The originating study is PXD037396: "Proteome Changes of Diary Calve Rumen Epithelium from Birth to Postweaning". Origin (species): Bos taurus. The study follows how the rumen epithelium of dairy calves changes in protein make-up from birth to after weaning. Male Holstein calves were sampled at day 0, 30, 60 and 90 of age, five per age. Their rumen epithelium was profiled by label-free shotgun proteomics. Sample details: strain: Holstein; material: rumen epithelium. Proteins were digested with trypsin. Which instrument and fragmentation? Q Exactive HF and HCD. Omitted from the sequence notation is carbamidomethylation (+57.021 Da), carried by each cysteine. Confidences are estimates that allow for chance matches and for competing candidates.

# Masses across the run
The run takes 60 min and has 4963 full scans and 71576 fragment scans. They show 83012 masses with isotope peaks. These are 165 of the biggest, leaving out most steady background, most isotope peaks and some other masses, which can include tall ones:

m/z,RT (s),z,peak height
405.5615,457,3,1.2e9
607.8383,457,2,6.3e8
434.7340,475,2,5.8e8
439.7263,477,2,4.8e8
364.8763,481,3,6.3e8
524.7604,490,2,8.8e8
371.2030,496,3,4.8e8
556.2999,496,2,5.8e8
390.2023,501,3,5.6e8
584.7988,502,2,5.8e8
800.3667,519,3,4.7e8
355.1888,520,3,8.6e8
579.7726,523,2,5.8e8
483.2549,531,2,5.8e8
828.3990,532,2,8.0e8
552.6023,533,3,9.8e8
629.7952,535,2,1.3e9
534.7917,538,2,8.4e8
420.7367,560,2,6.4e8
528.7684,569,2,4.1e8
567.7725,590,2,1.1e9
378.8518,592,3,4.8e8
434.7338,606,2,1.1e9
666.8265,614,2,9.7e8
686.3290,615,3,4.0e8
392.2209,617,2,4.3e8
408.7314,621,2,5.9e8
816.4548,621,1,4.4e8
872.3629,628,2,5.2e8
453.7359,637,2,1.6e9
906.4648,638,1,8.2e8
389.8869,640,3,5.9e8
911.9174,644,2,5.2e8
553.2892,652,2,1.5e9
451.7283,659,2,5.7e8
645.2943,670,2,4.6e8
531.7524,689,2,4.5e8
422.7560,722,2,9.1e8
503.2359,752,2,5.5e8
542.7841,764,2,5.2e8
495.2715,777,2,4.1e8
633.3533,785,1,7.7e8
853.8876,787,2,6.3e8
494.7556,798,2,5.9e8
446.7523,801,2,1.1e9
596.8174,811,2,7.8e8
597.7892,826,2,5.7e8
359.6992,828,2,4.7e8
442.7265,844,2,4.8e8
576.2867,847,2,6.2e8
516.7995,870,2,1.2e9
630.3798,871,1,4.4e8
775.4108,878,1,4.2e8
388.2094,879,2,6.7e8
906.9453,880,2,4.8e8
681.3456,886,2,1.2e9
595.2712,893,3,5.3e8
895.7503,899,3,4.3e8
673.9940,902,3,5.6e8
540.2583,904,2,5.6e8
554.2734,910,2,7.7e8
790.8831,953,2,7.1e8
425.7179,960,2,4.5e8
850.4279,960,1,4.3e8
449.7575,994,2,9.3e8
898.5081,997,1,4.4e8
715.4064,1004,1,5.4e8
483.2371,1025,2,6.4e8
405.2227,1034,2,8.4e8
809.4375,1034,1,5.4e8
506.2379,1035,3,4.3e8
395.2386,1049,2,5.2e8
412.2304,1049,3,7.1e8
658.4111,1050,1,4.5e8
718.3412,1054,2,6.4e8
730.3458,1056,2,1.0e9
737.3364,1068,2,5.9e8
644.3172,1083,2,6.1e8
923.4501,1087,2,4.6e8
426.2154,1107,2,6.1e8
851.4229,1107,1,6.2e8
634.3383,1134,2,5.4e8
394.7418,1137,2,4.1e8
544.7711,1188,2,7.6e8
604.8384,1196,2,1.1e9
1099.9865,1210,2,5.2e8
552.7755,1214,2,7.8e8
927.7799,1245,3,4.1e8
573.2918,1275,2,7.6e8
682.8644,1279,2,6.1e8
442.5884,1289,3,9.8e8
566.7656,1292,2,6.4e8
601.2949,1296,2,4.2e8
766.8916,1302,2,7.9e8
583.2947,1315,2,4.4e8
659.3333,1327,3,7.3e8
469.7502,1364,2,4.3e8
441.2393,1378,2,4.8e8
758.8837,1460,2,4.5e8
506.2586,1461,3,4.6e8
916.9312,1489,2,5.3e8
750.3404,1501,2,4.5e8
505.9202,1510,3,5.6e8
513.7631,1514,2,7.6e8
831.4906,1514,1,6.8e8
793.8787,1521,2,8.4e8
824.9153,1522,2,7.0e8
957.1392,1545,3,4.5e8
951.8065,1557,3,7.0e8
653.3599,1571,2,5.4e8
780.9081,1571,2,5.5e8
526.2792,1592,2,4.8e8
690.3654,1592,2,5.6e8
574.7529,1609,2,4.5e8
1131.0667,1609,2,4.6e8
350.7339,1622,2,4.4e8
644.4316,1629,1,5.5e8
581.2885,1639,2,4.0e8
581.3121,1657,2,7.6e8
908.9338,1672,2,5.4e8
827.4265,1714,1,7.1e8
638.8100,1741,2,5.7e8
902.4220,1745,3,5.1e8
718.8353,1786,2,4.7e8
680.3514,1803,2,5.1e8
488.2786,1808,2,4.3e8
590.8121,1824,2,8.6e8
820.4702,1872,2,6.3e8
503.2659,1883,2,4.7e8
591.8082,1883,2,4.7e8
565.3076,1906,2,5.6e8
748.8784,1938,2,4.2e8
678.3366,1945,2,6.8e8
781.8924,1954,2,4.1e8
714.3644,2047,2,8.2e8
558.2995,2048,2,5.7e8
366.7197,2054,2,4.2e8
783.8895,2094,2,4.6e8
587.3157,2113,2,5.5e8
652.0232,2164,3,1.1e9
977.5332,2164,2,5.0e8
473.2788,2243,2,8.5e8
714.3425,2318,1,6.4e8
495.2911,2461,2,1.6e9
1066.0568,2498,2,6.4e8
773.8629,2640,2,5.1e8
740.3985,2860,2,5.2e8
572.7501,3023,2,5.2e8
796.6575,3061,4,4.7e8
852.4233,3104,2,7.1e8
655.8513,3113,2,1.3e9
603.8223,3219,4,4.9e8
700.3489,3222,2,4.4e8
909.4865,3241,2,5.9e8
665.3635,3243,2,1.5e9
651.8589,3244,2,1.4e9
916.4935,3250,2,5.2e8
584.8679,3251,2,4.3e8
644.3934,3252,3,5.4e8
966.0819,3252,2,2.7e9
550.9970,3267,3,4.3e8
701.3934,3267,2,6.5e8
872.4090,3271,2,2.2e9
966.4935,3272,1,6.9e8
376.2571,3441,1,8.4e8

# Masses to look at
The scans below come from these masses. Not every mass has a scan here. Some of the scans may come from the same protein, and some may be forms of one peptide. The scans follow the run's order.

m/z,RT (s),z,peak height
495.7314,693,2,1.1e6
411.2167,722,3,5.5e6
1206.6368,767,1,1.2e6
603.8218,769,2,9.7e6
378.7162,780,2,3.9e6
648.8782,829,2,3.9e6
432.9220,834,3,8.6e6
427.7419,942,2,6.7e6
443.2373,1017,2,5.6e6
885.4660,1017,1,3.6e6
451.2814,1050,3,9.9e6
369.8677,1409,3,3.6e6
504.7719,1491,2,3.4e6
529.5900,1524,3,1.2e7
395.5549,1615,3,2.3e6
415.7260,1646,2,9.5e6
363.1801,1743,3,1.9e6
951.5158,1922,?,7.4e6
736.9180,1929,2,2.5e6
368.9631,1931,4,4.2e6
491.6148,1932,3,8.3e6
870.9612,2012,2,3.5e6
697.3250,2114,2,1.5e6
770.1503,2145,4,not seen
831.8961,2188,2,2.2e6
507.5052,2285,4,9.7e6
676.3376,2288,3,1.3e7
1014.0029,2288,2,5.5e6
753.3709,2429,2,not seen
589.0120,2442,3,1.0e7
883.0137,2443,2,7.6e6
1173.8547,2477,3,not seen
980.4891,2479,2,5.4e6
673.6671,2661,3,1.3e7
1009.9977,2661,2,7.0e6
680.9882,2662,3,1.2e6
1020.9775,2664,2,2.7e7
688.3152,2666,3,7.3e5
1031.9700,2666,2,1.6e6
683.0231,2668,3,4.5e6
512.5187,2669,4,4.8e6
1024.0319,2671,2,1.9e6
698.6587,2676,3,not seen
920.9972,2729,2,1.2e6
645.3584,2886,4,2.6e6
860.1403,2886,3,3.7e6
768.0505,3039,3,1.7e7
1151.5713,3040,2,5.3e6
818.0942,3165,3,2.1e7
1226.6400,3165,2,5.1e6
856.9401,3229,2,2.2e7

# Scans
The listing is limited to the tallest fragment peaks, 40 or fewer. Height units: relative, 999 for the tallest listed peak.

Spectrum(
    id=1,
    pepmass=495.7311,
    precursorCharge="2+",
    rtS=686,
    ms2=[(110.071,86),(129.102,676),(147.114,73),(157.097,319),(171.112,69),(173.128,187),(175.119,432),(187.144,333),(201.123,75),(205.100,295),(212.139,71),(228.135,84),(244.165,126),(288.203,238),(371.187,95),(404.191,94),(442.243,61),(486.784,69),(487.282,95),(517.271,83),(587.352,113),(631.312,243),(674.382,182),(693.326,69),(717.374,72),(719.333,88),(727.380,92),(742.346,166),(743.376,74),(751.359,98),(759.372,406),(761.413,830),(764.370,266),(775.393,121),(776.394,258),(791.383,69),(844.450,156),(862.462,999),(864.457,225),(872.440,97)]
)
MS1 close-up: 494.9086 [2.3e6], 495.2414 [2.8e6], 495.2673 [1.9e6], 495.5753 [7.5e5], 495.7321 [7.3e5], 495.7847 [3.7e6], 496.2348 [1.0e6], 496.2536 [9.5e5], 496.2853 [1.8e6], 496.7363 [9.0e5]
Rank 1: GDVDVTCPK
Confidence in the match: strong, 90%
Peaks accounted for: 129.10 = y1-H2O; 244.17 = y2; 404.19 = y3; 719.33 = y6; 147.11 = y1

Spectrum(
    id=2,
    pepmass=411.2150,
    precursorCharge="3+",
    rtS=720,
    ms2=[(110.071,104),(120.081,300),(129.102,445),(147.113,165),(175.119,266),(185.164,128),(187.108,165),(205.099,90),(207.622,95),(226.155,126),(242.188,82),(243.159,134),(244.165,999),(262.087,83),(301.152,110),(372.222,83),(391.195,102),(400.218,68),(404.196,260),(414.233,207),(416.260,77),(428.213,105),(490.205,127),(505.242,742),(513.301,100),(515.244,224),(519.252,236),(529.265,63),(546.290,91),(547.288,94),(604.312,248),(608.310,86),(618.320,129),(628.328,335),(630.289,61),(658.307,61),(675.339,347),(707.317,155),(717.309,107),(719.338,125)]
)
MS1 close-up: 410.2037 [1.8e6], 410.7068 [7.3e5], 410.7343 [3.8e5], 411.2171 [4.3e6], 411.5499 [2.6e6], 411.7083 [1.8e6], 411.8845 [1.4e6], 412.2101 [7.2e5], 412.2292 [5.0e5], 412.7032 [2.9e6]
Against scan 1, the neutral mass is about 241.18 Da heavier. The peaks in common include scan 1's y1, y2, y3 and y6.
Rank 1: IKGDVDVTCPK
Confidence in the match: very strong, 99%
Peaks accounted for: 244.17 = y2; 505.24 = y4; 129.10 = y1-H2O; 628.33 = b6; 404.20 = y3; 604.31 = y5; 414.23 = b4; 147.11 = y1; 226.16 = y2-H2O; 719.34 = y6; 301.15 = int(KGD); 513.30 = b5; 207.62 = b4++; 262.09 = int(TC); 242.19 = b2; 400.22 = int(KGDV)

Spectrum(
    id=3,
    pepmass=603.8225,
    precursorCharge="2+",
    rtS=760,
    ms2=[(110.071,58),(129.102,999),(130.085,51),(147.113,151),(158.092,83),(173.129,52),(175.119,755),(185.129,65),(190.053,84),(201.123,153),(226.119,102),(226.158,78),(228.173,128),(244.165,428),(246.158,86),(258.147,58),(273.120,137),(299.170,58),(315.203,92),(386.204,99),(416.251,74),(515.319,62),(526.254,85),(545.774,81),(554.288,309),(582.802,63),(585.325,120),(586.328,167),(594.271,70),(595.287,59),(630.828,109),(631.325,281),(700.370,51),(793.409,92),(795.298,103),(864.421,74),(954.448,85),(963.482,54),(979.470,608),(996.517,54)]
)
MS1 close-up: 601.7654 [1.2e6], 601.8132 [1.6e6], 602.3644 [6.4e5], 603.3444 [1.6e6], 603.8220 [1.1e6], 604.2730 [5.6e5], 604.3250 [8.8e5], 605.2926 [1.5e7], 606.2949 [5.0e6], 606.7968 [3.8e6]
Rank 1: VKGEYDVTAPK
Confidence in the match: very strong, 99%
Peaks accounted for: 129.10 = y1-H2O; 979.47 = y9; 244.17 = y2; 554.29 = y10++; 147.11 = y1; 228.17 = b2; 793.41 = y7; 315.20 = y3; 545.77 = y10-NH3++; 416.25 = y4; 515.32 = y5; 963.48 = b9; 130.09 = y1-NH3

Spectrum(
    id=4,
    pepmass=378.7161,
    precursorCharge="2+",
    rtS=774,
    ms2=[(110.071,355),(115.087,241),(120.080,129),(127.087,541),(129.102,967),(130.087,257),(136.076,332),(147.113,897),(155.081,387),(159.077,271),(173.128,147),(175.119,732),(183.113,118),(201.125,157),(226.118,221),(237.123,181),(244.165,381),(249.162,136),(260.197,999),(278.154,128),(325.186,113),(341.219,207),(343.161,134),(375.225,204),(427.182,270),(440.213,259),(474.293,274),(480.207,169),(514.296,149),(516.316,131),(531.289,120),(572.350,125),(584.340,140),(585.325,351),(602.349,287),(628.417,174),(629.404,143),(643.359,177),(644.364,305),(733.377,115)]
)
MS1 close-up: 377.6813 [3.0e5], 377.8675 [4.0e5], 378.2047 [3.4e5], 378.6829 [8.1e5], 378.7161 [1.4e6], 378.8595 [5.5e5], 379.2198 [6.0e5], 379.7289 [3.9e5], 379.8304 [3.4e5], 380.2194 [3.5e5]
Rank 1: GPQVDIK
Confidence in the match: very strong, 98%
Peaks accounted for: 260.20 = y2; 129.10 = y1-H2O; 147.11 = y1; 127.09 = a2; 155.08 = b2; 585.33 = y5-NH3; 602.35 = y5; 474.29 = y4; 440.21 = int(PQVD); 130.09 = y1-NH3; 375.23 = y3; 480.21 = b5-NH3; 584.34 = y5-H2O; 343.16 = int(QVD); 325.19 = int(PQV)

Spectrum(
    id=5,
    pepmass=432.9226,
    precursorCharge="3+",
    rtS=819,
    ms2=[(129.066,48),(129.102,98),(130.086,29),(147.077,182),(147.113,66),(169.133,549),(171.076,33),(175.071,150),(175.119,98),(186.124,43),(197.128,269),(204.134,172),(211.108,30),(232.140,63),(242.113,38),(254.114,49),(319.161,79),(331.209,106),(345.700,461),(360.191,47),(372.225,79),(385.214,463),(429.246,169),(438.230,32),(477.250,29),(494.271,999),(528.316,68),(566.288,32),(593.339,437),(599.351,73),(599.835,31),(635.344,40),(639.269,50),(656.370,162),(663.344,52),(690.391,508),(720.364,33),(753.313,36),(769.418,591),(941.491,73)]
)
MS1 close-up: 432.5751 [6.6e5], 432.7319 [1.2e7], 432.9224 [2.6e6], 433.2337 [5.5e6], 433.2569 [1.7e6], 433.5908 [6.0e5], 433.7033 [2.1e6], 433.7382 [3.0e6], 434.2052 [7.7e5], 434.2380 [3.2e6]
Rank 1: VKKPDLDVTGPK
Confidence in the match: strong, 90%
Peaks accounted for: 385.21 = y4-NH3; 129.10 = y1-H2O; 941.49 = y9; 599.35 = y11++; 147.11 = y1; 130.09 = y1-NH3

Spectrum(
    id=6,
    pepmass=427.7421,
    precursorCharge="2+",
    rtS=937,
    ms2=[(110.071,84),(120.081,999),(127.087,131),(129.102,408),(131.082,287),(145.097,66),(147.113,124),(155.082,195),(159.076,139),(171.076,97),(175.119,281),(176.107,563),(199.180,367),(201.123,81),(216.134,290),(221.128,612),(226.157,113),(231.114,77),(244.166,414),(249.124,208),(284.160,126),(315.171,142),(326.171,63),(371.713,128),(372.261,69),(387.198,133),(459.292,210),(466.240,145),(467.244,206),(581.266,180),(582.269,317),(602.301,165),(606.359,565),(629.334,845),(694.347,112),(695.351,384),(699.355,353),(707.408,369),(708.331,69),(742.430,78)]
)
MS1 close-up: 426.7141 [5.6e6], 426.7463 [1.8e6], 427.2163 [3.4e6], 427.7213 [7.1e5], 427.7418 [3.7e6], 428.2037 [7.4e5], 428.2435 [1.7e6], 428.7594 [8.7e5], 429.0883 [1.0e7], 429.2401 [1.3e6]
Rank 1: FTFSKPK
Confidence in the match: very strong, 99%
Peaks accounted for: 120.08 = immonium F; 221.13 = a2; 606.36 = y5; 244.17 = y2; 129.10 = y1-H2O; 707.41 = y6; 459.29 = y4; 249.12 = b2; 147.11 = y1; 226.16 = y2-H2O; 231.11 = b2-H2O; 372.26 = y3

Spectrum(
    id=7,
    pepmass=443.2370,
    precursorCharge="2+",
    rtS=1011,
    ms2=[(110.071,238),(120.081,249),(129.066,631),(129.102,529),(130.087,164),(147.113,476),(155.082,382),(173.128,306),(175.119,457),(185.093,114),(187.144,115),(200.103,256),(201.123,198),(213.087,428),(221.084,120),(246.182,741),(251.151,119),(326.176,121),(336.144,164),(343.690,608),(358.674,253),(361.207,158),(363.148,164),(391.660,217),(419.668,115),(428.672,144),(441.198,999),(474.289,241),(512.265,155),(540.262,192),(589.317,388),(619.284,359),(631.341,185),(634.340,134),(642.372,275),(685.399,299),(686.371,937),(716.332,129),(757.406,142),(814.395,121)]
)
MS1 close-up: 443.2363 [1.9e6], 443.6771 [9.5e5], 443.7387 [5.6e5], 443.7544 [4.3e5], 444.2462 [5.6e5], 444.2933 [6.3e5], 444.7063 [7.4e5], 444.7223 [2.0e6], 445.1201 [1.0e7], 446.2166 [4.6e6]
Rank 1: GAAPDIDVK
Confidence in the match: very strong, 99%
Peaks accounted for: 441.20 = int(PDID); 686.37 = y6; 246.18 = y2; 129.07 = b2; 343.69 = y6++; 129.10 = y1-H2O; 147.11 = y1; 589.32 = y5; 200.10 = b3; 474.29 = y4; 130.09 = y1-NH3; 361.21 = y3; 757.41 = y7

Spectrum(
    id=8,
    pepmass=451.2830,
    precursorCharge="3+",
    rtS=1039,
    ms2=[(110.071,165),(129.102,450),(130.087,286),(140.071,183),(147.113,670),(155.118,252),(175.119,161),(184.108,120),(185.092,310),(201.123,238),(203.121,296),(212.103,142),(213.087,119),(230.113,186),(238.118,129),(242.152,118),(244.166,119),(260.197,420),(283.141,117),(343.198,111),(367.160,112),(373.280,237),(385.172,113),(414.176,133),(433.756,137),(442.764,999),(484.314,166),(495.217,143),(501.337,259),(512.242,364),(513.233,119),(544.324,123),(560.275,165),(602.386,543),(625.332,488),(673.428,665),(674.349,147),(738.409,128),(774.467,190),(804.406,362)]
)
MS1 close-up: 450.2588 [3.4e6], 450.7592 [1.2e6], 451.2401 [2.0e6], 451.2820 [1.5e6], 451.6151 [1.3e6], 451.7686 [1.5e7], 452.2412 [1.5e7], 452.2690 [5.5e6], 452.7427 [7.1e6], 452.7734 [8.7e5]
Rank 1: IKAPEVTIQKPK
Confidence in the match: weak, 60%
Peaks accounted for: 147.11 = y1; 129.10 = y1-H2O; 130.09 = y1-NH3; 244.17 = y2; 242.15 = y4-NH3++
Apparently also in the isolation window: QTATQLLK (2+, m/z 451.77): 230.11 = b2; 260.20 = y2; 373.28 = y3; 501.34 = y4; 602.39 = y5; 673.43 = y6; 774.47 = y7

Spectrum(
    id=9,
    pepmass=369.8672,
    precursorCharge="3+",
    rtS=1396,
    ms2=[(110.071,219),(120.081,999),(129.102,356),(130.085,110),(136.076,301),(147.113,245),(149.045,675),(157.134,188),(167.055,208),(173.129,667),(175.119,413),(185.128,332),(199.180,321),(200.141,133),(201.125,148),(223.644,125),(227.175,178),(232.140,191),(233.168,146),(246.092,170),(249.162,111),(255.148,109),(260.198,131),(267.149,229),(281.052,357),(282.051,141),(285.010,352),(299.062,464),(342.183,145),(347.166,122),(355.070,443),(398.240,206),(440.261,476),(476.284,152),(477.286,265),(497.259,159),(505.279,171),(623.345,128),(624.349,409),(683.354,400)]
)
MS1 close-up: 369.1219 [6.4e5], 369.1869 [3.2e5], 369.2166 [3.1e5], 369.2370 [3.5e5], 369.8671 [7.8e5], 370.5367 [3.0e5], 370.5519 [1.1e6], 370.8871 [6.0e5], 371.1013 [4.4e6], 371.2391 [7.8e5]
Rank 1: FKTPEMNIK
Confidence in the match: strong, 90%
Peaks accounted for: 120.08 = immonium F; 129.10 = y1-H2O; 147.11 = y1; 505.28 = y4; 260.20 = y2; 130.09 = y1-NH3

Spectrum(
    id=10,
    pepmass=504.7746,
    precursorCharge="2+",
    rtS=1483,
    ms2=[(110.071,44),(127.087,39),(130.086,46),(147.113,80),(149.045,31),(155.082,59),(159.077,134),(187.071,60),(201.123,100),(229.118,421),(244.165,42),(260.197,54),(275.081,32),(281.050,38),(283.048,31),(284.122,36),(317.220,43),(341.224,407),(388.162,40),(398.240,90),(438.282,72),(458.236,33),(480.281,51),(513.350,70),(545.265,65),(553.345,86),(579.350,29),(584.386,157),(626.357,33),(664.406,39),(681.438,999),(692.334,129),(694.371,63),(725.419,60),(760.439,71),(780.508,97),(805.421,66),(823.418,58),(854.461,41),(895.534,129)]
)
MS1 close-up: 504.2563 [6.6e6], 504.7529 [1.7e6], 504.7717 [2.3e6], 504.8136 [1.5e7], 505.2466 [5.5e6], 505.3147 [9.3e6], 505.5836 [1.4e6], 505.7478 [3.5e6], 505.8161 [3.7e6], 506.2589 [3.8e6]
Rank 1: GPEVDIPGPK
Confidence in the match: strong, 90%
Peaks accounted for: 398.24 = y4; 147.11 = y1; 725.42 = y7; 155.08 = b2; 130.09 = y1-NH3; 244.17 = y2; 854.46 = y8; 127.09 = a2; 284.12 = b3; 626.36 = y6
Apparently also in the isolation window: IDVPALRPK (2+, m/z 504.81): 229.12 = b2; 513.35 = y4; 584.39 = y5; 681.44 = y6; 780.51 = y7; 895.53 = y8

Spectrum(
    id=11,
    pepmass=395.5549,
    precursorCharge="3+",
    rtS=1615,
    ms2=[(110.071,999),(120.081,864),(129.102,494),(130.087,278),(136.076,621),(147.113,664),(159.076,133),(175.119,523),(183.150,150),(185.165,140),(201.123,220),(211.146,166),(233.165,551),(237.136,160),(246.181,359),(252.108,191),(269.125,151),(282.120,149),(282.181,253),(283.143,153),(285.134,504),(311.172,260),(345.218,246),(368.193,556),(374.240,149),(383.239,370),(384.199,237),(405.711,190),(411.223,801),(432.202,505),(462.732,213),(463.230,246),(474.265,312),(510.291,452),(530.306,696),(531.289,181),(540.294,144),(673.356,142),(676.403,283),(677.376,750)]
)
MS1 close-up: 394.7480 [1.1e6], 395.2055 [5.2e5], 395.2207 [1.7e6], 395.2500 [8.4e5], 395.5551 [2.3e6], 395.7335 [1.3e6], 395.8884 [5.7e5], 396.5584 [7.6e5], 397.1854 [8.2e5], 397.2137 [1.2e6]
Rank 1: ISGPDLDLNLK
Confidence in the match: strong, 90%
Peaks accounted for: 147.11 = y1; 129.10 = y1-H2O; 130.09 = y1-NH3; 201.12 = b2; 374.24 = y3

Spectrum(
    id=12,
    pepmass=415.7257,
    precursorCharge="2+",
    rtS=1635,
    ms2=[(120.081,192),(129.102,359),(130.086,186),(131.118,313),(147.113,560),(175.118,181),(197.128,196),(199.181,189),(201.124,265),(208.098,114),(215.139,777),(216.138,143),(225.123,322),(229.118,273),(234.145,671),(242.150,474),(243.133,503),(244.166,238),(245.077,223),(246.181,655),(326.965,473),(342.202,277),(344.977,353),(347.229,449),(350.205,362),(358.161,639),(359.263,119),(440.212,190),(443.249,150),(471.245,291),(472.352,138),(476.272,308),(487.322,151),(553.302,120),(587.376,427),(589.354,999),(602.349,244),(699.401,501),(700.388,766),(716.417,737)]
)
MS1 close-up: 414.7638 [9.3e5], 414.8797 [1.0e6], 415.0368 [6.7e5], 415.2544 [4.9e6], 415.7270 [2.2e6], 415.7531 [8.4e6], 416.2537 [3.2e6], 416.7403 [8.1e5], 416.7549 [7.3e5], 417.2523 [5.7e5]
Rank 1: MPDINIK
Confidence in the match: moderate, 70%
Peaks accounted for: 147.11 = y1; 699.40 = y6; 350.21 = y6++; 129.10 = y1-H2O; 602.35 = y5; 244.17 = y4++; 130.09 = y1-NH3; 487.32 = y4

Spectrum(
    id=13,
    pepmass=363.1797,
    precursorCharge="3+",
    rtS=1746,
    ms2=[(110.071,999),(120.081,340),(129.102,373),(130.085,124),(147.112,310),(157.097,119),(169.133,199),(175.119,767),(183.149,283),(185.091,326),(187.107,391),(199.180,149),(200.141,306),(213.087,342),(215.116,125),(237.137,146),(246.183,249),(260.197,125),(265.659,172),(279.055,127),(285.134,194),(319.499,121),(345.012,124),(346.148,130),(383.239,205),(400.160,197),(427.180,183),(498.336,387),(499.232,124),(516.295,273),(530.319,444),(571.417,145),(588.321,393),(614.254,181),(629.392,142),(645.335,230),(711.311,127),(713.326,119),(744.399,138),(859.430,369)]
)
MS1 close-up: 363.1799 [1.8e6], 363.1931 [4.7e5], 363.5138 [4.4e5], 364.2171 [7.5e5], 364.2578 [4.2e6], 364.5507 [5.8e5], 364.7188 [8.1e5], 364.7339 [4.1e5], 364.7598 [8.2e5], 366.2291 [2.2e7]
Rank 1: MPDVDFHVK
Confidence in the match: very strong, 99%
Peaks accounted for: 110.07 = immonium H; 530.32 = y4; 129.10 = y1-H2O; 859.43 = y7; 120.08 = immonium F; 147.11 = y1; 246.18 = y2; 645.34 = y5; 383.24 = y3; 400.16 = int(DFH); 427.18 = int(PDVD); 265.66 = y4++; 744.40 = y6; 711.31 = int(PDVDFH); 130.09 = y1-NH3; 499.23 = int(VDFH); 319.50 = y8+++

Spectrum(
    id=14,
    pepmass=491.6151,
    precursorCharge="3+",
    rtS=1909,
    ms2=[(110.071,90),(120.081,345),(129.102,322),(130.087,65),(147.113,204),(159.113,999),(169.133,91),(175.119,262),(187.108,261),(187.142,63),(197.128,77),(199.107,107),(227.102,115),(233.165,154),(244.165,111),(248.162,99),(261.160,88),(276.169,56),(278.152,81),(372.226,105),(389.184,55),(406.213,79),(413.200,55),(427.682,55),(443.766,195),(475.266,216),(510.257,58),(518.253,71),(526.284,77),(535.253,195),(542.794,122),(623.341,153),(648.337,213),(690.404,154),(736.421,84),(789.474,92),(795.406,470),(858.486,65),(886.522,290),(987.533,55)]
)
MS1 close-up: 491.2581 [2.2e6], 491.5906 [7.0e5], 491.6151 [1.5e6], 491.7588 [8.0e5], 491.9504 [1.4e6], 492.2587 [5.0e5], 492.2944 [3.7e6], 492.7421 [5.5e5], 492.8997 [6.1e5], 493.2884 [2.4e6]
Rank 1: FKLPEMNIKPQK
Confidence in the match: very strong, 99%
Peaks accounted for: 120.08 = immonium F; 129.10 = y1-H2O; 147.11 = y1; 542.79 = y9++; 372.23 = y3; 858.49 = y7; 130.09 = y1-NH3; 276.17 = b2; 987.53 = y8
Apparently also in the isolation window: SVFLEQMK (2+, m/z 491.26): 187.11 = b2; 278.15 = y2; 406.21 = y3; 535.25 = y4; 648.34 = y5; 795.41 = y6

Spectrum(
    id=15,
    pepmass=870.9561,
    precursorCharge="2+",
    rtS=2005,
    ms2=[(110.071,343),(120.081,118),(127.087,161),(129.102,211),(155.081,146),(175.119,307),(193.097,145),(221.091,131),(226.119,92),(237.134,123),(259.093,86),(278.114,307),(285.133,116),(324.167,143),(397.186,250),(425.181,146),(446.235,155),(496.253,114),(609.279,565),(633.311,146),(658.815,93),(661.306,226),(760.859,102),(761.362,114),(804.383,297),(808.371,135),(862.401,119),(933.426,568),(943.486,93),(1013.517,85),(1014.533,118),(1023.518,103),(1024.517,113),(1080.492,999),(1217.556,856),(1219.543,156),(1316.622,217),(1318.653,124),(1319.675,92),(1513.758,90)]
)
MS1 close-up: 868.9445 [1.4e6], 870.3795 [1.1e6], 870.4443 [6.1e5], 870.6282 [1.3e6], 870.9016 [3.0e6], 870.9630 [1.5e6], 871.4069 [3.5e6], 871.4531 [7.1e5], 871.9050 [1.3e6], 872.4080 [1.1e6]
Rank 1: unknown

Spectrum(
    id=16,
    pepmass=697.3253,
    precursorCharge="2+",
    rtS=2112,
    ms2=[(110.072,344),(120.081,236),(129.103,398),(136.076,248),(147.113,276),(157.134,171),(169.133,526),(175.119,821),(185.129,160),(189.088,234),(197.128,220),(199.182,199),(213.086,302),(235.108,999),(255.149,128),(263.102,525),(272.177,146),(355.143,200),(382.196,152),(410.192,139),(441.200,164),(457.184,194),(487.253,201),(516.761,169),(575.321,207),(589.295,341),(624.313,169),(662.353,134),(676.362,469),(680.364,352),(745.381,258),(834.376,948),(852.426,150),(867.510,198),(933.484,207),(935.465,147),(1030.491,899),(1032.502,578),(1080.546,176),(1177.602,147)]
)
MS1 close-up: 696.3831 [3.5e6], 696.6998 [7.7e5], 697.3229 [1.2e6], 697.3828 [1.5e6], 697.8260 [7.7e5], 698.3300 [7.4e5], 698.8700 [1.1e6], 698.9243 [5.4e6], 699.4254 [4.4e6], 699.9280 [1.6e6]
Rank 1: DTPDIDIHGPEGK
Confidence in the match: moderate, 75%
Peaks accounted for: 129.10 = y1-H2O; 110.07 = immonium H; 589.30 = y11++; 147.11 = y1; 189.09 = a2; 487.25 = y5; 1080.55 = y10; 624.31 = y6; 852.43 = y8; 1177.60 = y11

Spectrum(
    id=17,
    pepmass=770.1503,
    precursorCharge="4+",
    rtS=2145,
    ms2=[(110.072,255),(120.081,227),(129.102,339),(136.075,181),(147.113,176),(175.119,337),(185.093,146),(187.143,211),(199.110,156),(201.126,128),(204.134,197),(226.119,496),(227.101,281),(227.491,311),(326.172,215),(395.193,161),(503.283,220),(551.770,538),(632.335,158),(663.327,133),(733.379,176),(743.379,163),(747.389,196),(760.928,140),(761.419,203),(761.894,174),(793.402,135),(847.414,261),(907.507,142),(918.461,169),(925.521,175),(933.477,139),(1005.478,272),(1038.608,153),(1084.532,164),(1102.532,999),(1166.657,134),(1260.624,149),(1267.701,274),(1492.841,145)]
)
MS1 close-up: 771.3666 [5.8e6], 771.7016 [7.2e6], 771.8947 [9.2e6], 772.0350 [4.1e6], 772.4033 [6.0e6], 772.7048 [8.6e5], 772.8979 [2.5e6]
Rank 1: GGKPGLTVAGSIQTPQPEVSAPSANTEGLEGK
Confidence in the match: very strong, 99%
Peaks accounted for: 1102.53 = y11; 551.77 = y11++; 226.12 = b3-NH3; 129.10 = y1-H2O; 227.10 = int(PE); 1267.70 = b14; 1005.48 = y10; 847.41 = y8; 503.28 = y5; 326.17 = int(PEV); 204.13 = y2; 147.11 = y1; 733.38 = y7; 925.52 = b11; 918.46 = y9; 1084.53 = y11-H2O; 632.34 = y6; 199.11 = b5++; 1038.61 = b12; 1260.62 = y13; 185.09 = int(PS); 1492.84 = b16; 907.51 = b11-H2O; 793.40 = y16++; 1166.66 = b13; 201.13 = int(TV)

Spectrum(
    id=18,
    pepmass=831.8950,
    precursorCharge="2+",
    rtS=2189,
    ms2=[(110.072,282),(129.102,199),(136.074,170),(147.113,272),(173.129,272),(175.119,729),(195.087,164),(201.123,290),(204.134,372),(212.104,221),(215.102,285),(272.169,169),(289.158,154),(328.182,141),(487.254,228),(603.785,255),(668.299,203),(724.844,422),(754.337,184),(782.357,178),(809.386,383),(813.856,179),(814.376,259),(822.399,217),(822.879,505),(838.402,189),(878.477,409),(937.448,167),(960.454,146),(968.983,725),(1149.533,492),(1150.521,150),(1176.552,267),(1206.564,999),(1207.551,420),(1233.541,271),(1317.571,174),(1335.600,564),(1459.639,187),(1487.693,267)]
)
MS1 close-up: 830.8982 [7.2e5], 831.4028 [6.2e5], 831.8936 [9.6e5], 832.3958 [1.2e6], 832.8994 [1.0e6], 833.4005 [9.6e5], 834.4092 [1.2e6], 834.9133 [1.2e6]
Rank 1: no reliable match

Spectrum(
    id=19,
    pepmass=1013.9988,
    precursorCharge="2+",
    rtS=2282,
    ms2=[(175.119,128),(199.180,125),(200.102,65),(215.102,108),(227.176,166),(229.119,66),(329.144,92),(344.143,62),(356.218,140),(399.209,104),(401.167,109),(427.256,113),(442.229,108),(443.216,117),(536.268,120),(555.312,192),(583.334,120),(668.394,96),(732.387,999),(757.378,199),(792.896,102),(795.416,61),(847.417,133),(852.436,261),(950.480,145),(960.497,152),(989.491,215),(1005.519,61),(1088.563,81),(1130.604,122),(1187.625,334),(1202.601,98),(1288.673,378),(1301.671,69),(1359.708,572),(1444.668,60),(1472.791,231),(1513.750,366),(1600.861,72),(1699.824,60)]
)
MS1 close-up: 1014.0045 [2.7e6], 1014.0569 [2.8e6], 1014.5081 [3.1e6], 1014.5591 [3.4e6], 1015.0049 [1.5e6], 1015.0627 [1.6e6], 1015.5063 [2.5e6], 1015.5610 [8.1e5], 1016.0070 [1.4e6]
Rank 1: VDIDAPDVNVHGPDWHLK
Confidence in the match: very strong, 99%
Peaks accounted for: 1513.75 = y13; 852.44 = y7; 989.49 = y8; 757.38 = y13++; 583.33 = y4; 536.27 = y9-NH3++; 443.22 = b4; 215.10 = b2; 792.90 = y14++; 1202.60 = y10; 329.14 = int(DVN); 1088.56 = y9; 1301.67 = y11; 344.14 = int(DID); 795.42 = y6; 1444.67 = b14; 1699.82 = y15

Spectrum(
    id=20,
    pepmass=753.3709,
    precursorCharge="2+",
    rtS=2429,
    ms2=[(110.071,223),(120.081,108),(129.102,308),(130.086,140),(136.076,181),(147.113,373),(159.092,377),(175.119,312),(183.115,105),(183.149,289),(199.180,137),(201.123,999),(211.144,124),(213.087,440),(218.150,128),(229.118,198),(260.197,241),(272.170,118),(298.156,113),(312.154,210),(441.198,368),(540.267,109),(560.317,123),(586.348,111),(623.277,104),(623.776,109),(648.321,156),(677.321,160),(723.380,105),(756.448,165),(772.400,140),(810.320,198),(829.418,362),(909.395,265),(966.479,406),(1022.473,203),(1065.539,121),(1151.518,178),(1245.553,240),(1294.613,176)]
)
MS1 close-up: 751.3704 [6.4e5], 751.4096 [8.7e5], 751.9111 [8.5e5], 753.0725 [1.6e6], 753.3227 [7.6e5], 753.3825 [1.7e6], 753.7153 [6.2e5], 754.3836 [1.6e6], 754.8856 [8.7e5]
Rank 1: PDVEVHGPDWNLK
Confidence in the match: very strong, 99%
Peaks accounted for: 201.12 = int(VE-CO); 213.09 = b2; 966.48 = y8; 159.09 = immonium W; 147.11 = y1; 441.20 = b4; 829.42 = y7; 129.10 = y1-H2O; 260.20 = y2; 110.07 = immonium H; 312.15 = b3; 229.12 = int(VE); 677.32 = b6; 772.40 = y6; 130.09 = y1-NH3; 560.32 = y4; 1065.54 = y9; 540.27 = b5; 623.78 = b11++

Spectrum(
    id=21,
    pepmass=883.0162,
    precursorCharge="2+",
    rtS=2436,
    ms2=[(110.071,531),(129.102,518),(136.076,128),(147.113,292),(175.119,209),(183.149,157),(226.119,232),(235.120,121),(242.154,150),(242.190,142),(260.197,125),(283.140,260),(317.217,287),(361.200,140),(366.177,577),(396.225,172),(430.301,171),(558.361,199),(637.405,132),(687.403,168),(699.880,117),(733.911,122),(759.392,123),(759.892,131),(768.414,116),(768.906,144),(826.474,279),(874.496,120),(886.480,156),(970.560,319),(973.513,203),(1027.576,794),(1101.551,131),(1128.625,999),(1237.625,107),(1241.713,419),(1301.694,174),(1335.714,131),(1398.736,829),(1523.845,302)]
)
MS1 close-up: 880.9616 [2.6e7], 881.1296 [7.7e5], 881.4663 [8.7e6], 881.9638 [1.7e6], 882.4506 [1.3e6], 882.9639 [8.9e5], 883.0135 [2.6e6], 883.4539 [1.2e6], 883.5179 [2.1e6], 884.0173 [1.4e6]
Rank 1: LKGPQITGPSVEGALGLK
Confidence in the match: very strong, 99%
Peaks accounted for: 1128.63 = y12; 1027.58 = y11; 129.10 = y1-H2O; 1241.71 = y13; 970.56 = y10; 1523.85 = y16; 147.11 = y1; 317.22 = y3; 826.47 = y17++; 283.14 = int(GPQ); 226.12 = int(PQ); 558.36 = y6; 396.23 = int(GPQI); 430.30 = y4; 687.40 = y7; 242.19 = b2; 637.41 = b6; 1335.71 = b14; 260.20 = y2; 733.91 = y15++; 874.50 = prec-NH3++

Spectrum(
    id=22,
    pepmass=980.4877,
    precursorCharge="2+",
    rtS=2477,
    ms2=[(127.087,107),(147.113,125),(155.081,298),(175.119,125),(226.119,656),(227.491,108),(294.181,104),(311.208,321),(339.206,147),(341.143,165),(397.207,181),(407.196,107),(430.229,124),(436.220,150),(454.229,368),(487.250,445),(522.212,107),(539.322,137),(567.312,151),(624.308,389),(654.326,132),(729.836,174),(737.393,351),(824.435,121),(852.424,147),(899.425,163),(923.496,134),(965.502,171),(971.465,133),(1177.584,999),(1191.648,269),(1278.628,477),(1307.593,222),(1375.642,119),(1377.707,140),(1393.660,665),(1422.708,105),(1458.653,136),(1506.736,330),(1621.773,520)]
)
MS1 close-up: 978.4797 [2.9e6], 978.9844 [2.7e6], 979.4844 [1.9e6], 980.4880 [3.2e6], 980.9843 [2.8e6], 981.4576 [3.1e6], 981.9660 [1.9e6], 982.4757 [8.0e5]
Rank 1: GPALDIDTPDIDIHGPEGK
Confidence in the match: very strong, 99%
Peaks accounted for: 1177.58 = y11; 1393.66 = y13; 226.12 = b3; 1621.77 = y15; 1278.63 = y12; 487.25 = y5; 624.31 = y6; 454.23 = b5; 737.39 = y7; 1506.74 = y14; 311.21 = a4; 155.08 = b2; 397.21 = int(PALD); 965.50 = y9; 341.14 = int(GPEG); 567.31 = b6; 436.22 = b5-H2O; 852.42 = y8; 339.21 = b4; 539.32 = a6; 147.11 = y1; 430.23 = y4; 1375.64 = y13-H2O; 127.09 = a2

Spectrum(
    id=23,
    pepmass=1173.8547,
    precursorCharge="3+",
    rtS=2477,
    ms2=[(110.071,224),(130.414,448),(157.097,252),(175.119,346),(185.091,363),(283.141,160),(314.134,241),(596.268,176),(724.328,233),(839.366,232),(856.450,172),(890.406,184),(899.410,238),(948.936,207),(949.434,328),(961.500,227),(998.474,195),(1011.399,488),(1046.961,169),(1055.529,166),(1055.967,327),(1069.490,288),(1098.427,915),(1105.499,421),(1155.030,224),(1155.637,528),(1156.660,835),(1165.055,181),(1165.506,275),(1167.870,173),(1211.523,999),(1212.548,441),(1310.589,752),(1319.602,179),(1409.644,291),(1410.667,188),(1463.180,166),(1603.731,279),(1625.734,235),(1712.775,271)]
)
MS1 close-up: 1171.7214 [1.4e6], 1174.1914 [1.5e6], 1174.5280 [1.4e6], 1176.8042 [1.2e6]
Rank 1: SPEPGQTWTHEVFSSHSSEVVLSGDDEEYQR
Confidence in the match: strong, 90%
Peaks accounted for: 1211.52 = y10; 1098.43 = y9; 1310.59 = y11; 1011.40 = y8; 1105.50 = b20++; 185.09 = b2; 175.12 = y1; 1055.97 = b19++; 1409.64 = y12; 1069.49 = y28+++; 1603.73 = y28++; 1712.78 = y15; 157.10 = a2; 314.13 = b3; 1625.73 = y14; 724.33 = y5; 839.37 = y6; 110.07 = immonium H; 1155.03 = b21++; 596.27 = b6; 1167.87 = prec-H2O+++; 1046.96 = b19-H2O++; 283.14 = int(PGQ)

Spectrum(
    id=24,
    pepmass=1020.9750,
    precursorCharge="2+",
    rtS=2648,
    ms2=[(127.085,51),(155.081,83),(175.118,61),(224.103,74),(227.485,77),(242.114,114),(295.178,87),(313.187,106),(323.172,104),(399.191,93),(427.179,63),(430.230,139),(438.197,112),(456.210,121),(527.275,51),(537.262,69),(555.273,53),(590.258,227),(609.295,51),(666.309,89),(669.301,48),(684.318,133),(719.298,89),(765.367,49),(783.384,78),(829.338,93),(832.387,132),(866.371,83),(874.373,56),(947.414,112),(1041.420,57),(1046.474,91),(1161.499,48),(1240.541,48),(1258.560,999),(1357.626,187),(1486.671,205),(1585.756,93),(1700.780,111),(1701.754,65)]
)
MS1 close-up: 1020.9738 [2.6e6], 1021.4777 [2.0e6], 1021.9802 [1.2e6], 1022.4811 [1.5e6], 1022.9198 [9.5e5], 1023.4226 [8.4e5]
Rank 1: GPSVDVEVPDVDLECPDAK
Confidence in the match: very strong, 99%
Peaks accounted for: 1258.56 = y11; 590.26 = y5; 1486.67 = y13; 1357.63 = y12; 430.23 = y4; 684.32 = b7; 832.39 = y7; 456.21 = b5; 242.11 = b3; 947.41 = y8; 438.20 = b5-H2O; 1700.78 = y15; 323.17 = b4-H2O; 1585.76 = y14; 1046.47 = y9; 719.30 = y6; 666.31 = b7-H2O; 155.08 = b2; 783.38 = b8; 224.10 = b3-H2O; 537.26 = b6-H2O; 427.18 = int(PDVD); 555.27 = b6; 127.09 = a2; 765.37 = b8-H2O; 1240.54 = y11-H2O; 1161.50 = y10

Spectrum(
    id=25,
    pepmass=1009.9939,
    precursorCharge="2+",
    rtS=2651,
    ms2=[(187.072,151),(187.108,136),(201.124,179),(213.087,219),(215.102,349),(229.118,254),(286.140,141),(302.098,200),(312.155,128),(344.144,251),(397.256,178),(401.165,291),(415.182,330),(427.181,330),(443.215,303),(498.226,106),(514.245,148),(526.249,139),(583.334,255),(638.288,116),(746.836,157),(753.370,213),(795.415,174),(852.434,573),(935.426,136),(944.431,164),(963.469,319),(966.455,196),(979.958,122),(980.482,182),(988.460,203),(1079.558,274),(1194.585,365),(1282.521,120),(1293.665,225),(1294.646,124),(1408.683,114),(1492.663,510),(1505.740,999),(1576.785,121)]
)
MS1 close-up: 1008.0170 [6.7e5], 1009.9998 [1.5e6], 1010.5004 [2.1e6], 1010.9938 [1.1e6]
Rank 1: VDIDAPDVDVQGPDWHLK
Confidence in the match: very strong, 99%
Peaks accounted for: 1505.74 = y13; 852.43 = y7; 1194.59 = y10; 215.10 = b2; 415.18 = int(DIDA); 427.18 = int(PDVD); 963.47 = y8-NH3; 443.22 = b4; 1079.56 = y9; 583.33 = y4; 229.12 = int(DI); 344.14 = int(DID); 1293.67 = y11; 213.09 = int(PD); 753.37 = y13++; 980.48 = y8; 201.12 = int(DI-CO); 397.26 = y3; 795.42 = y6; 187.07 = int(DA); 514.25 = b5; 526.25 = int(PDVDV); 187.11 = a2; 312.16 = int(PDV); 1576.79 = y14; 1408.68 = y12

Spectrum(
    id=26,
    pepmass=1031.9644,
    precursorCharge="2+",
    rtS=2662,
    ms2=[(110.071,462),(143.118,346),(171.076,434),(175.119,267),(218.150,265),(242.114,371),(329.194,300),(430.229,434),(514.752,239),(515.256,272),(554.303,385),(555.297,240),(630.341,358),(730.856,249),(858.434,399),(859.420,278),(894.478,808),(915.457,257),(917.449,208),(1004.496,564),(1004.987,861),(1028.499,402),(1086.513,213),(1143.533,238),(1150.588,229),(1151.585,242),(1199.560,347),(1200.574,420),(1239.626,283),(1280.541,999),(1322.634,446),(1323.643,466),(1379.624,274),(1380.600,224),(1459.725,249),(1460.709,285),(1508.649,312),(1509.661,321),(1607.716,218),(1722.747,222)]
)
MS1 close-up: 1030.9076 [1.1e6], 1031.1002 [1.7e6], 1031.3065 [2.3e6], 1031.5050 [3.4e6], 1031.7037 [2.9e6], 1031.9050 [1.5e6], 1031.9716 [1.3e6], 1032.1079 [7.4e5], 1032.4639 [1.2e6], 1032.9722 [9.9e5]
Against scan 24, the neutral mass is about 21.98 Da heavier. Recurring here: scan 24's b3 and y4. Moved by the same mass: that scan's y11 to 1280.54, y12 to 1379.62, y13 to 1508.65, y14 to 1607.72, y15 to 1722.75.
Rank 1: GPSVDVEVPDVDLECPDAK + a sodium ion in place of a proton (+21.982 Da) (site open)
Confidence in the match: strong, 90%
Peaks accounted for: 1280.54 = y11; 1323.64 = b13 isotope; 1322.63 = b13; 430.23 = y4; 242.11 = b3; 1509.66 = y13 isotope; 1508.65 = y13; 1379.62 = y12; 218.15 = y2; 1722.75 = y15; 1607.72 = y14

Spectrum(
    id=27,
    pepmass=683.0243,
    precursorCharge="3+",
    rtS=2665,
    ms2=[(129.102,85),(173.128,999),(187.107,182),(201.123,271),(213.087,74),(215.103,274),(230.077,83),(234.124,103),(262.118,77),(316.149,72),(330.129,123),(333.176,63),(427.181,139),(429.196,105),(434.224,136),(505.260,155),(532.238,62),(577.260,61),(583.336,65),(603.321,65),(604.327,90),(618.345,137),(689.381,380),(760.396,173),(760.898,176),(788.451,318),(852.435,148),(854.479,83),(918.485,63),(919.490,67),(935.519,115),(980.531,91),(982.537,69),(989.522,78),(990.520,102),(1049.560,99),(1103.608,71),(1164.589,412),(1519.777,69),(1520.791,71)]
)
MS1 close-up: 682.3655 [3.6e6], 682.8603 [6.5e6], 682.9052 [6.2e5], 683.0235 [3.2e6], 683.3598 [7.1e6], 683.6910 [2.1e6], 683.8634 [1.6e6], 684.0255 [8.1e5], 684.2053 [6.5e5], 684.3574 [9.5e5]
Rank 1: VDVDVPDVDIKGPDWHLK
Confidence in the match: strong, 90%
Peaks accounted for: 215.10 = b2; 187.11 = a2; 760.90 = y13++ isotope; 760.40 = y13++; 852.44 = y7; 429.20 = b4; 980.53 = y8; 129.10 = y1-H2O; 1520.79 = y13 isotope; 1519.78 = y13; 583.34 = y4
Apparently also in the isolation window: TVDNFVALATGEK (2+, m/z 682.86): 201.12 = b2; 316.15 = b3; 333.18 = y3; 434.22 = y4; 505.26 = y5; 577.26 = b5; 618.35 = y6; 689.38 = y7; 788.45 = y8; 935.52 = y9; 1049.56 = y10; 1164.59 = y11

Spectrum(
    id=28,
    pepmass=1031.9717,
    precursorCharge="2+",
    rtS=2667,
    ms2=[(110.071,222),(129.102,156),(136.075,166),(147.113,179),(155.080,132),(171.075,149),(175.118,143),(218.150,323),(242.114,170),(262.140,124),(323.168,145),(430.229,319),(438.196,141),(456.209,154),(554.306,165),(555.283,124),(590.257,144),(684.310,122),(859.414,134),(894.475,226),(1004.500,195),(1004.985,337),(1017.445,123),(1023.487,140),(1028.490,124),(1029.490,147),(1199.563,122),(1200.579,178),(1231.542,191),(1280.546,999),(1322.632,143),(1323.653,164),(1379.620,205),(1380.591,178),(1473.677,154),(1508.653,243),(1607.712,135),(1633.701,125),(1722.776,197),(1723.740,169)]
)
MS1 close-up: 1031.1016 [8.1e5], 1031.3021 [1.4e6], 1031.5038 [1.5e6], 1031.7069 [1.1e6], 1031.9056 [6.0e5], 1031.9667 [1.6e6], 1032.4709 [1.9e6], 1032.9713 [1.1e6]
Same precursor as scan 26 and at about the same time. A modification may sit on another residue here, which would move the fragments between the two sites. The peaks in common include scan 26's b3, y2, y4, y11, y12, y13, y14 and y15.
Rank 1: GPSVDVEVPDVDLECPDAK with a sodium ion in place of a proton (+21.982 Da) (unlocalised)
Confidence in the match: strong, 90%
Peaks accounted for: 1280.55 = y11; 218.15 = y2; 430.23 = y4; 1508.65 = y13; 1379.62 = y12; 1722.78 = y15; 1231.54 = b12; 147.11 = y1; 242.11 = b3; 129.10 = y1-H2O; 1473.68 = b14; 456.21 = b5; 323.17 = b4-H2O; 590.26 = y5; 438.20 = b5-H2O; 1607.71 = y14; 155.08 = b2; 1633.70 = b15; 555.28 = b6; 684.31 = b7

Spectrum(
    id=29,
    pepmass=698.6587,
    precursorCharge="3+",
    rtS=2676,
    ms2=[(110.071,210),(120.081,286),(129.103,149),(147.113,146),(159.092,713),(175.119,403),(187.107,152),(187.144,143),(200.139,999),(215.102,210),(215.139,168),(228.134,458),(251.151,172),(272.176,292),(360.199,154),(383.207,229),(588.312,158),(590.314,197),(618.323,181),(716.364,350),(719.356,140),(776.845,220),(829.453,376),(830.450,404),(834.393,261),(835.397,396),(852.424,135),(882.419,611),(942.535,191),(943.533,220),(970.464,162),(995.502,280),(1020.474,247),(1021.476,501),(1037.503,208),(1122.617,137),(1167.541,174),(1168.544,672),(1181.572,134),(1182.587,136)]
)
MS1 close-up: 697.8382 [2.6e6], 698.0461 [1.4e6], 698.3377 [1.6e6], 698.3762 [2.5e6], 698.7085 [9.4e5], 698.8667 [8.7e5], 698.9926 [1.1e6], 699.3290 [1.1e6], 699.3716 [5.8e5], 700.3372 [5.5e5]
Rank 1: VDIDVPDVDVHGPDWHLK, carrying a calcium ion in place of two protons (+37.947 Da) at an undetermined site
Confidence in the match: weak, 40%
Peaks accounted for: 159.09 = immonium W; 835.40 = y7-NH3; 776.85 = y13++; 110.07 = immonium H; 215.10 = b2; 187.11 = a2; 129.10 = y1-H2O; 147.11 = y1; 852.42 = y7

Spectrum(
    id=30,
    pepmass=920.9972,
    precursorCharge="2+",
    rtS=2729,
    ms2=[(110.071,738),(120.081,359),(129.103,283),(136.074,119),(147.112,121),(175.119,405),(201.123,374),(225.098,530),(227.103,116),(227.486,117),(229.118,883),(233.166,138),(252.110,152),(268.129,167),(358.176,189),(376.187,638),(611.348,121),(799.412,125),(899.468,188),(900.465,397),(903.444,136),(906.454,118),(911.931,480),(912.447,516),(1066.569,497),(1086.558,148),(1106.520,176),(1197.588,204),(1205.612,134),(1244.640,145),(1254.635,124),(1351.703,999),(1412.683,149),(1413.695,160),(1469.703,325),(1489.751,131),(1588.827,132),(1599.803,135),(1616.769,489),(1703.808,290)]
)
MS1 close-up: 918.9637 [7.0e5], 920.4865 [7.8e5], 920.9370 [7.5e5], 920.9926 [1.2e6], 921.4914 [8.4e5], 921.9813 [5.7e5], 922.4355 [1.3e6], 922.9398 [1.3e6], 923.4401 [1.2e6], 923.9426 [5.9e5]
Rank 1: LKGEIDVSVPELEGDLK
Confidence in the match: moderate, 75%
Peaks accounted for: 900.47 = y8; 129.10 = y1-H2O; 1086.56 = y10; 1599.80 = y15; 147.11 = y1

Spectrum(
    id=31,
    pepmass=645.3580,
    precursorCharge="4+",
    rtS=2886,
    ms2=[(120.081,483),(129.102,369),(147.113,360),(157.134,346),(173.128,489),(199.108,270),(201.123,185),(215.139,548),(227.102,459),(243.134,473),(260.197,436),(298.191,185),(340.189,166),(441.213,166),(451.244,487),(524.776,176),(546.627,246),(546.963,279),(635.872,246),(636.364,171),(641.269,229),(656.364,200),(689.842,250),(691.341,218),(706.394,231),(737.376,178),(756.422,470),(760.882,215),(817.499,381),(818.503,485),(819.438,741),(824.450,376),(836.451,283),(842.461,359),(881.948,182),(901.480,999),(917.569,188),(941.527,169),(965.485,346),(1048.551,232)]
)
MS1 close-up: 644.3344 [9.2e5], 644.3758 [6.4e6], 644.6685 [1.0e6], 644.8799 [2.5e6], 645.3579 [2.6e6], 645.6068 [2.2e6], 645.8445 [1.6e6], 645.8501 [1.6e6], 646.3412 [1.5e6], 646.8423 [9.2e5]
Rank 1: LKGEIDVSVPELEGDLKGPQVDIK
Confidence in the match: strong, 90%
Peaks accounted for: 819.44 = y15++; 756.42 = y7; 260.20 = y2; 824.45 = b8-H2O; 129.10 = y1-H2O; 147.11 = y1; 842.46 = b8; 546.96 = y15+++ isotope; 546.63 = y15+++; 706.39 = y13++; 656.36 = b6; 941.53 = b9; 340.19 = int(PEL)

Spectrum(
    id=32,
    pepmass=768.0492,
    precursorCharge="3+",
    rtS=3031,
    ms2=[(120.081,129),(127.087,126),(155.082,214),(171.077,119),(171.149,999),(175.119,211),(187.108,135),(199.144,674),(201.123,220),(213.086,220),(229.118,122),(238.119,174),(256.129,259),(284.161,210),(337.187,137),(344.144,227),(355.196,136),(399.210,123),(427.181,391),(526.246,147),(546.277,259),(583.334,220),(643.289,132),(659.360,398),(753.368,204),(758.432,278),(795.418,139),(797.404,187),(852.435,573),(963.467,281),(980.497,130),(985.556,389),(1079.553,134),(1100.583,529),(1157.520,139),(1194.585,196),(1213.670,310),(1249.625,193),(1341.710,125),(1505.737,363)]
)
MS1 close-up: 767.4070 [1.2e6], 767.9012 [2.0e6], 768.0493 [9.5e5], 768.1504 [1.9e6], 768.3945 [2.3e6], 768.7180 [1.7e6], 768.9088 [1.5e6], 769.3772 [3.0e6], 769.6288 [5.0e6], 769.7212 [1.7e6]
Rank 1: GPKVDIDAPDVDVQGPDWHLK with an M+1 precursor
Confidence in the match: strong, 90%
Peaks accounted for: 852.44 = y7; 427.18 = int(PDVD); 1505.74 = y13; 963.47 = y8-NH3; 344.14 = int(DID); 583.33 = y4; 155.08 = b2; 753.37 = y13++; 1194.59 = y10; 795.42 = y6; 1079.55 = y9; 980.50 = y8; 127.09 = a2

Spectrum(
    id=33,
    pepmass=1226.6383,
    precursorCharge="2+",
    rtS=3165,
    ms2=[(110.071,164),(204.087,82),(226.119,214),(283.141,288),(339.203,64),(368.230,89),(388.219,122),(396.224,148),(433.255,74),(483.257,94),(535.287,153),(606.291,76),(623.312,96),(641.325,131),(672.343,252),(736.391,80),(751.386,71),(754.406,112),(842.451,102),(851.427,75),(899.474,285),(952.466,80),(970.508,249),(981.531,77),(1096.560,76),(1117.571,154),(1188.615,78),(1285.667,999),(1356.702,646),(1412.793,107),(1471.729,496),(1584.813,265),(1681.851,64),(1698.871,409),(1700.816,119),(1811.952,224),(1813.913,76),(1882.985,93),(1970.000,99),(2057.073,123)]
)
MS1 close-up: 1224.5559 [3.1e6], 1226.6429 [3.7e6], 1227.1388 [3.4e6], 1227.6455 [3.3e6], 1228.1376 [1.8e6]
Rank 1: GPQLSSALNLDAPAFAGGLHFSGPK
Confidence in the match: very strong, 99%
Peaks accounted for: 1285.67 = y13; 1356.70 = y14; 1471.73 = y15; 1698.87 = y17; 283.14 = b3; 899.47 = y9; 1584.81 = y16; 672.34 = y6; 970.51 = y10; 1811.95 = y18; 226.12 = int(PQ); 110.07 = immonium H; 1117.57 = y11; 535.29 = y5; 396.22 = b4; 641.33 = b7; 388.22 = y4; 754.41 = b8; 842.45 = y8; 1970.00 = y20; 623.31 = b7-H2O; 483.26 = b5; 1882.99 = y19; 368.23 = a4; 736.39 = b8-H2O; 1188.62 = y12; 981.53 = b10; 1096.56 = b11; 851.43 = b9-NH3; 339.20 = int(PQL); 1681.85 = y17-NH3

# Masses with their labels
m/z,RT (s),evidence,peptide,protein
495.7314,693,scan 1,GDVDVTCPK,AHNAK
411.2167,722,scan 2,IKGDVDVTCPK,AHNAK
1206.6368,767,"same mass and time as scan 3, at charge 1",VKGEYDVTAPK,AHNAK
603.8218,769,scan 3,VKGEYDVTAPK,AHNAK
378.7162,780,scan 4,GPQVDIK,AHNAK
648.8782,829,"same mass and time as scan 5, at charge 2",VKKPDLDVTGPK,AHNAK
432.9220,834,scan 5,VKKPDLDVTGPK,AHNAK
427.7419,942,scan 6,FTFSKPK,AHNAK
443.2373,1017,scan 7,GAAPDIDVK,AHNAK
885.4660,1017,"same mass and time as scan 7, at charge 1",GAAPDIDVK,AHNAK
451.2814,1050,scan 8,IKAPEVTIQKPK (uncertain),"AHNAK, if the peptide is right"
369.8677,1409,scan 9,FKTPEMNIK,AHNAK
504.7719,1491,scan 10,GPEVDIPGPK,AHNAK
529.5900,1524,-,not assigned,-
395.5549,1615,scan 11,ISGPDLDLNLK,AHNAK
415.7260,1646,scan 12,MPDINIK (uncertain),"AHNAK, if the peptide is right"
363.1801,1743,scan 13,MPDVDFHVK,AHNAK
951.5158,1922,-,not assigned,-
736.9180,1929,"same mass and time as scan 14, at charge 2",FKLPEMNIKPQK,AHNAK
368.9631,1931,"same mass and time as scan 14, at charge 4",FKLPEMNIKPQK,AHNAK
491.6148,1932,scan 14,FKLPEMNIKPQK,AHNAK
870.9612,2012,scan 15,not assigned,-
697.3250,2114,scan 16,DTPDIDIHGPEGK (uncertain),"AHNAK, if the peptide is right"
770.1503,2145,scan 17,GGKPGLTVAGSIQTPQPEVSAPSANTEGLEGK,AHNAK
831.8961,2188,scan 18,not assigned,-
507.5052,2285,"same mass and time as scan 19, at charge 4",VDIDAPDVNVHGPDWHLK,AHNAK
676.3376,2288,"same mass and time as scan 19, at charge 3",VDIDAPDVNVHGPDWHLK,AHNAK
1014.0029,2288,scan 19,VDIDAPDVNVHGPDWHLK,AHNAK
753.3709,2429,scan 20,PDVEVHGPDWNLK,AHNAK
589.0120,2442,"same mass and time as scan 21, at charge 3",LKGPQITGPSVEGALGLK,AHNAK
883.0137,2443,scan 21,LKGPQITGPSVEGALGLK,AHNAK
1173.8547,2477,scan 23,SPEPGQTWTHEVFSSHSSEVVLSGDDEEYQR,AHNAK
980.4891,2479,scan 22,GPALDIDTPDIDIHGPEGK,AHNAK
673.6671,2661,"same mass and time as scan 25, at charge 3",VDIDAPDVDVQGPDWHLK,AHNAK
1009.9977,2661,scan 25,VDIDAPDVDVQGPDWHLK,AHNAK
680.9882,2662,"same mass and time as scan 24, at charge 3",GPSVDVEVPDVDLECPDAK,AHNAK
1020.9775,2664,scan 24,GPSVDVEVPDVDLECPDAK,AHNAK
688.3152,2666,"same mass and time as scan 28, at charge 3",GPSVDVEVPDVDLECPDAK + a sodium ion in place of a proton (+21.982 Da) (site open),AHNAK
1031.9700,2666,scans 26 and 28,GPSVDVEVPDVDLECPDAK + a sodium ion in place of a proton (+21.982 Da) (site open),AHNAK
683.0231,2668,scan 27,VDVDVPDVDIKGPDWHLK,AHNAK
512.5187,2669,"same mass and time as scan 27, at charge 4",VDVDVPDVDIKGPDWHLK,AHNAK
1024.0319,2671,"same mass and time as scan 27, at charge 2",VDVDVPDVDIKGPDWHLK,AHNAK
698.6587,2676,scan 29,"VDIDVPDVDVHGPDWHLK, carrying a calcium ion in place of two protons (+37.947 Da) at an undetermined site (only a guess)","AHNAK, if the peptide is right"
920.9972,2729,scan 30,LKGEIDVSVPELEGDLK (uncertain),"AHNAK, if the peptide is right"
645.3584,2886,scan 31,LKGEIDVSVPELEGDLKGPQVDIK,AHNAK
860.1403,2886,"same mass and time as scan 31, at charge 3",LKGEIDVSVPELEGDLKGPQVDIK,AHNAK
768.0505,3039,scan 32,GPKVDIDAPDVDVQGPDWHLK with an M+1 precursor,AHNAK
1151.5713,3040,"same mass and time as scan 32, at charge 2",GPKVDIDAPDVDVQGPDWHLK with an M+1 precursor,AHNAK
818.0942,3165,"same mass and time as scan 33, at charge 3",GPQLSSALNLDAPAFAGGLHFSGPK,AHNAK
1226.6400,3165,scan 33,GPQLSSALNLDAPAFAGGLHFSGPK,AHNAK
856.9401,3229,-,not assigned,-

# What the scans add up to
- Scans 1, 2, 3, 4, 5, 6, 7, 9, 10, 11, 13, 14, 17, 19, 20, 21, 22, 23, 24, 25, 26, 27, 28, 31, 32 and 33: 24 peptides of AHNAK nucleoprotein (AHNAK, A0A3Q1NE82). These scans cover residues 94-124, 340-389, 617-629, 701-709, 713-723, 1697-1708, 1952-1969, 2053-2095, 2645-2655, 3003-3011, 3127-3136, 3169-3180, 3653-3673, 3784-3801, 4299-4317, 5039-5049, 5286-5294, 5349-5373 and 5467-5473 of its 5640 residues. Scans 8, 12, 16, 29 and 30 may belong here too.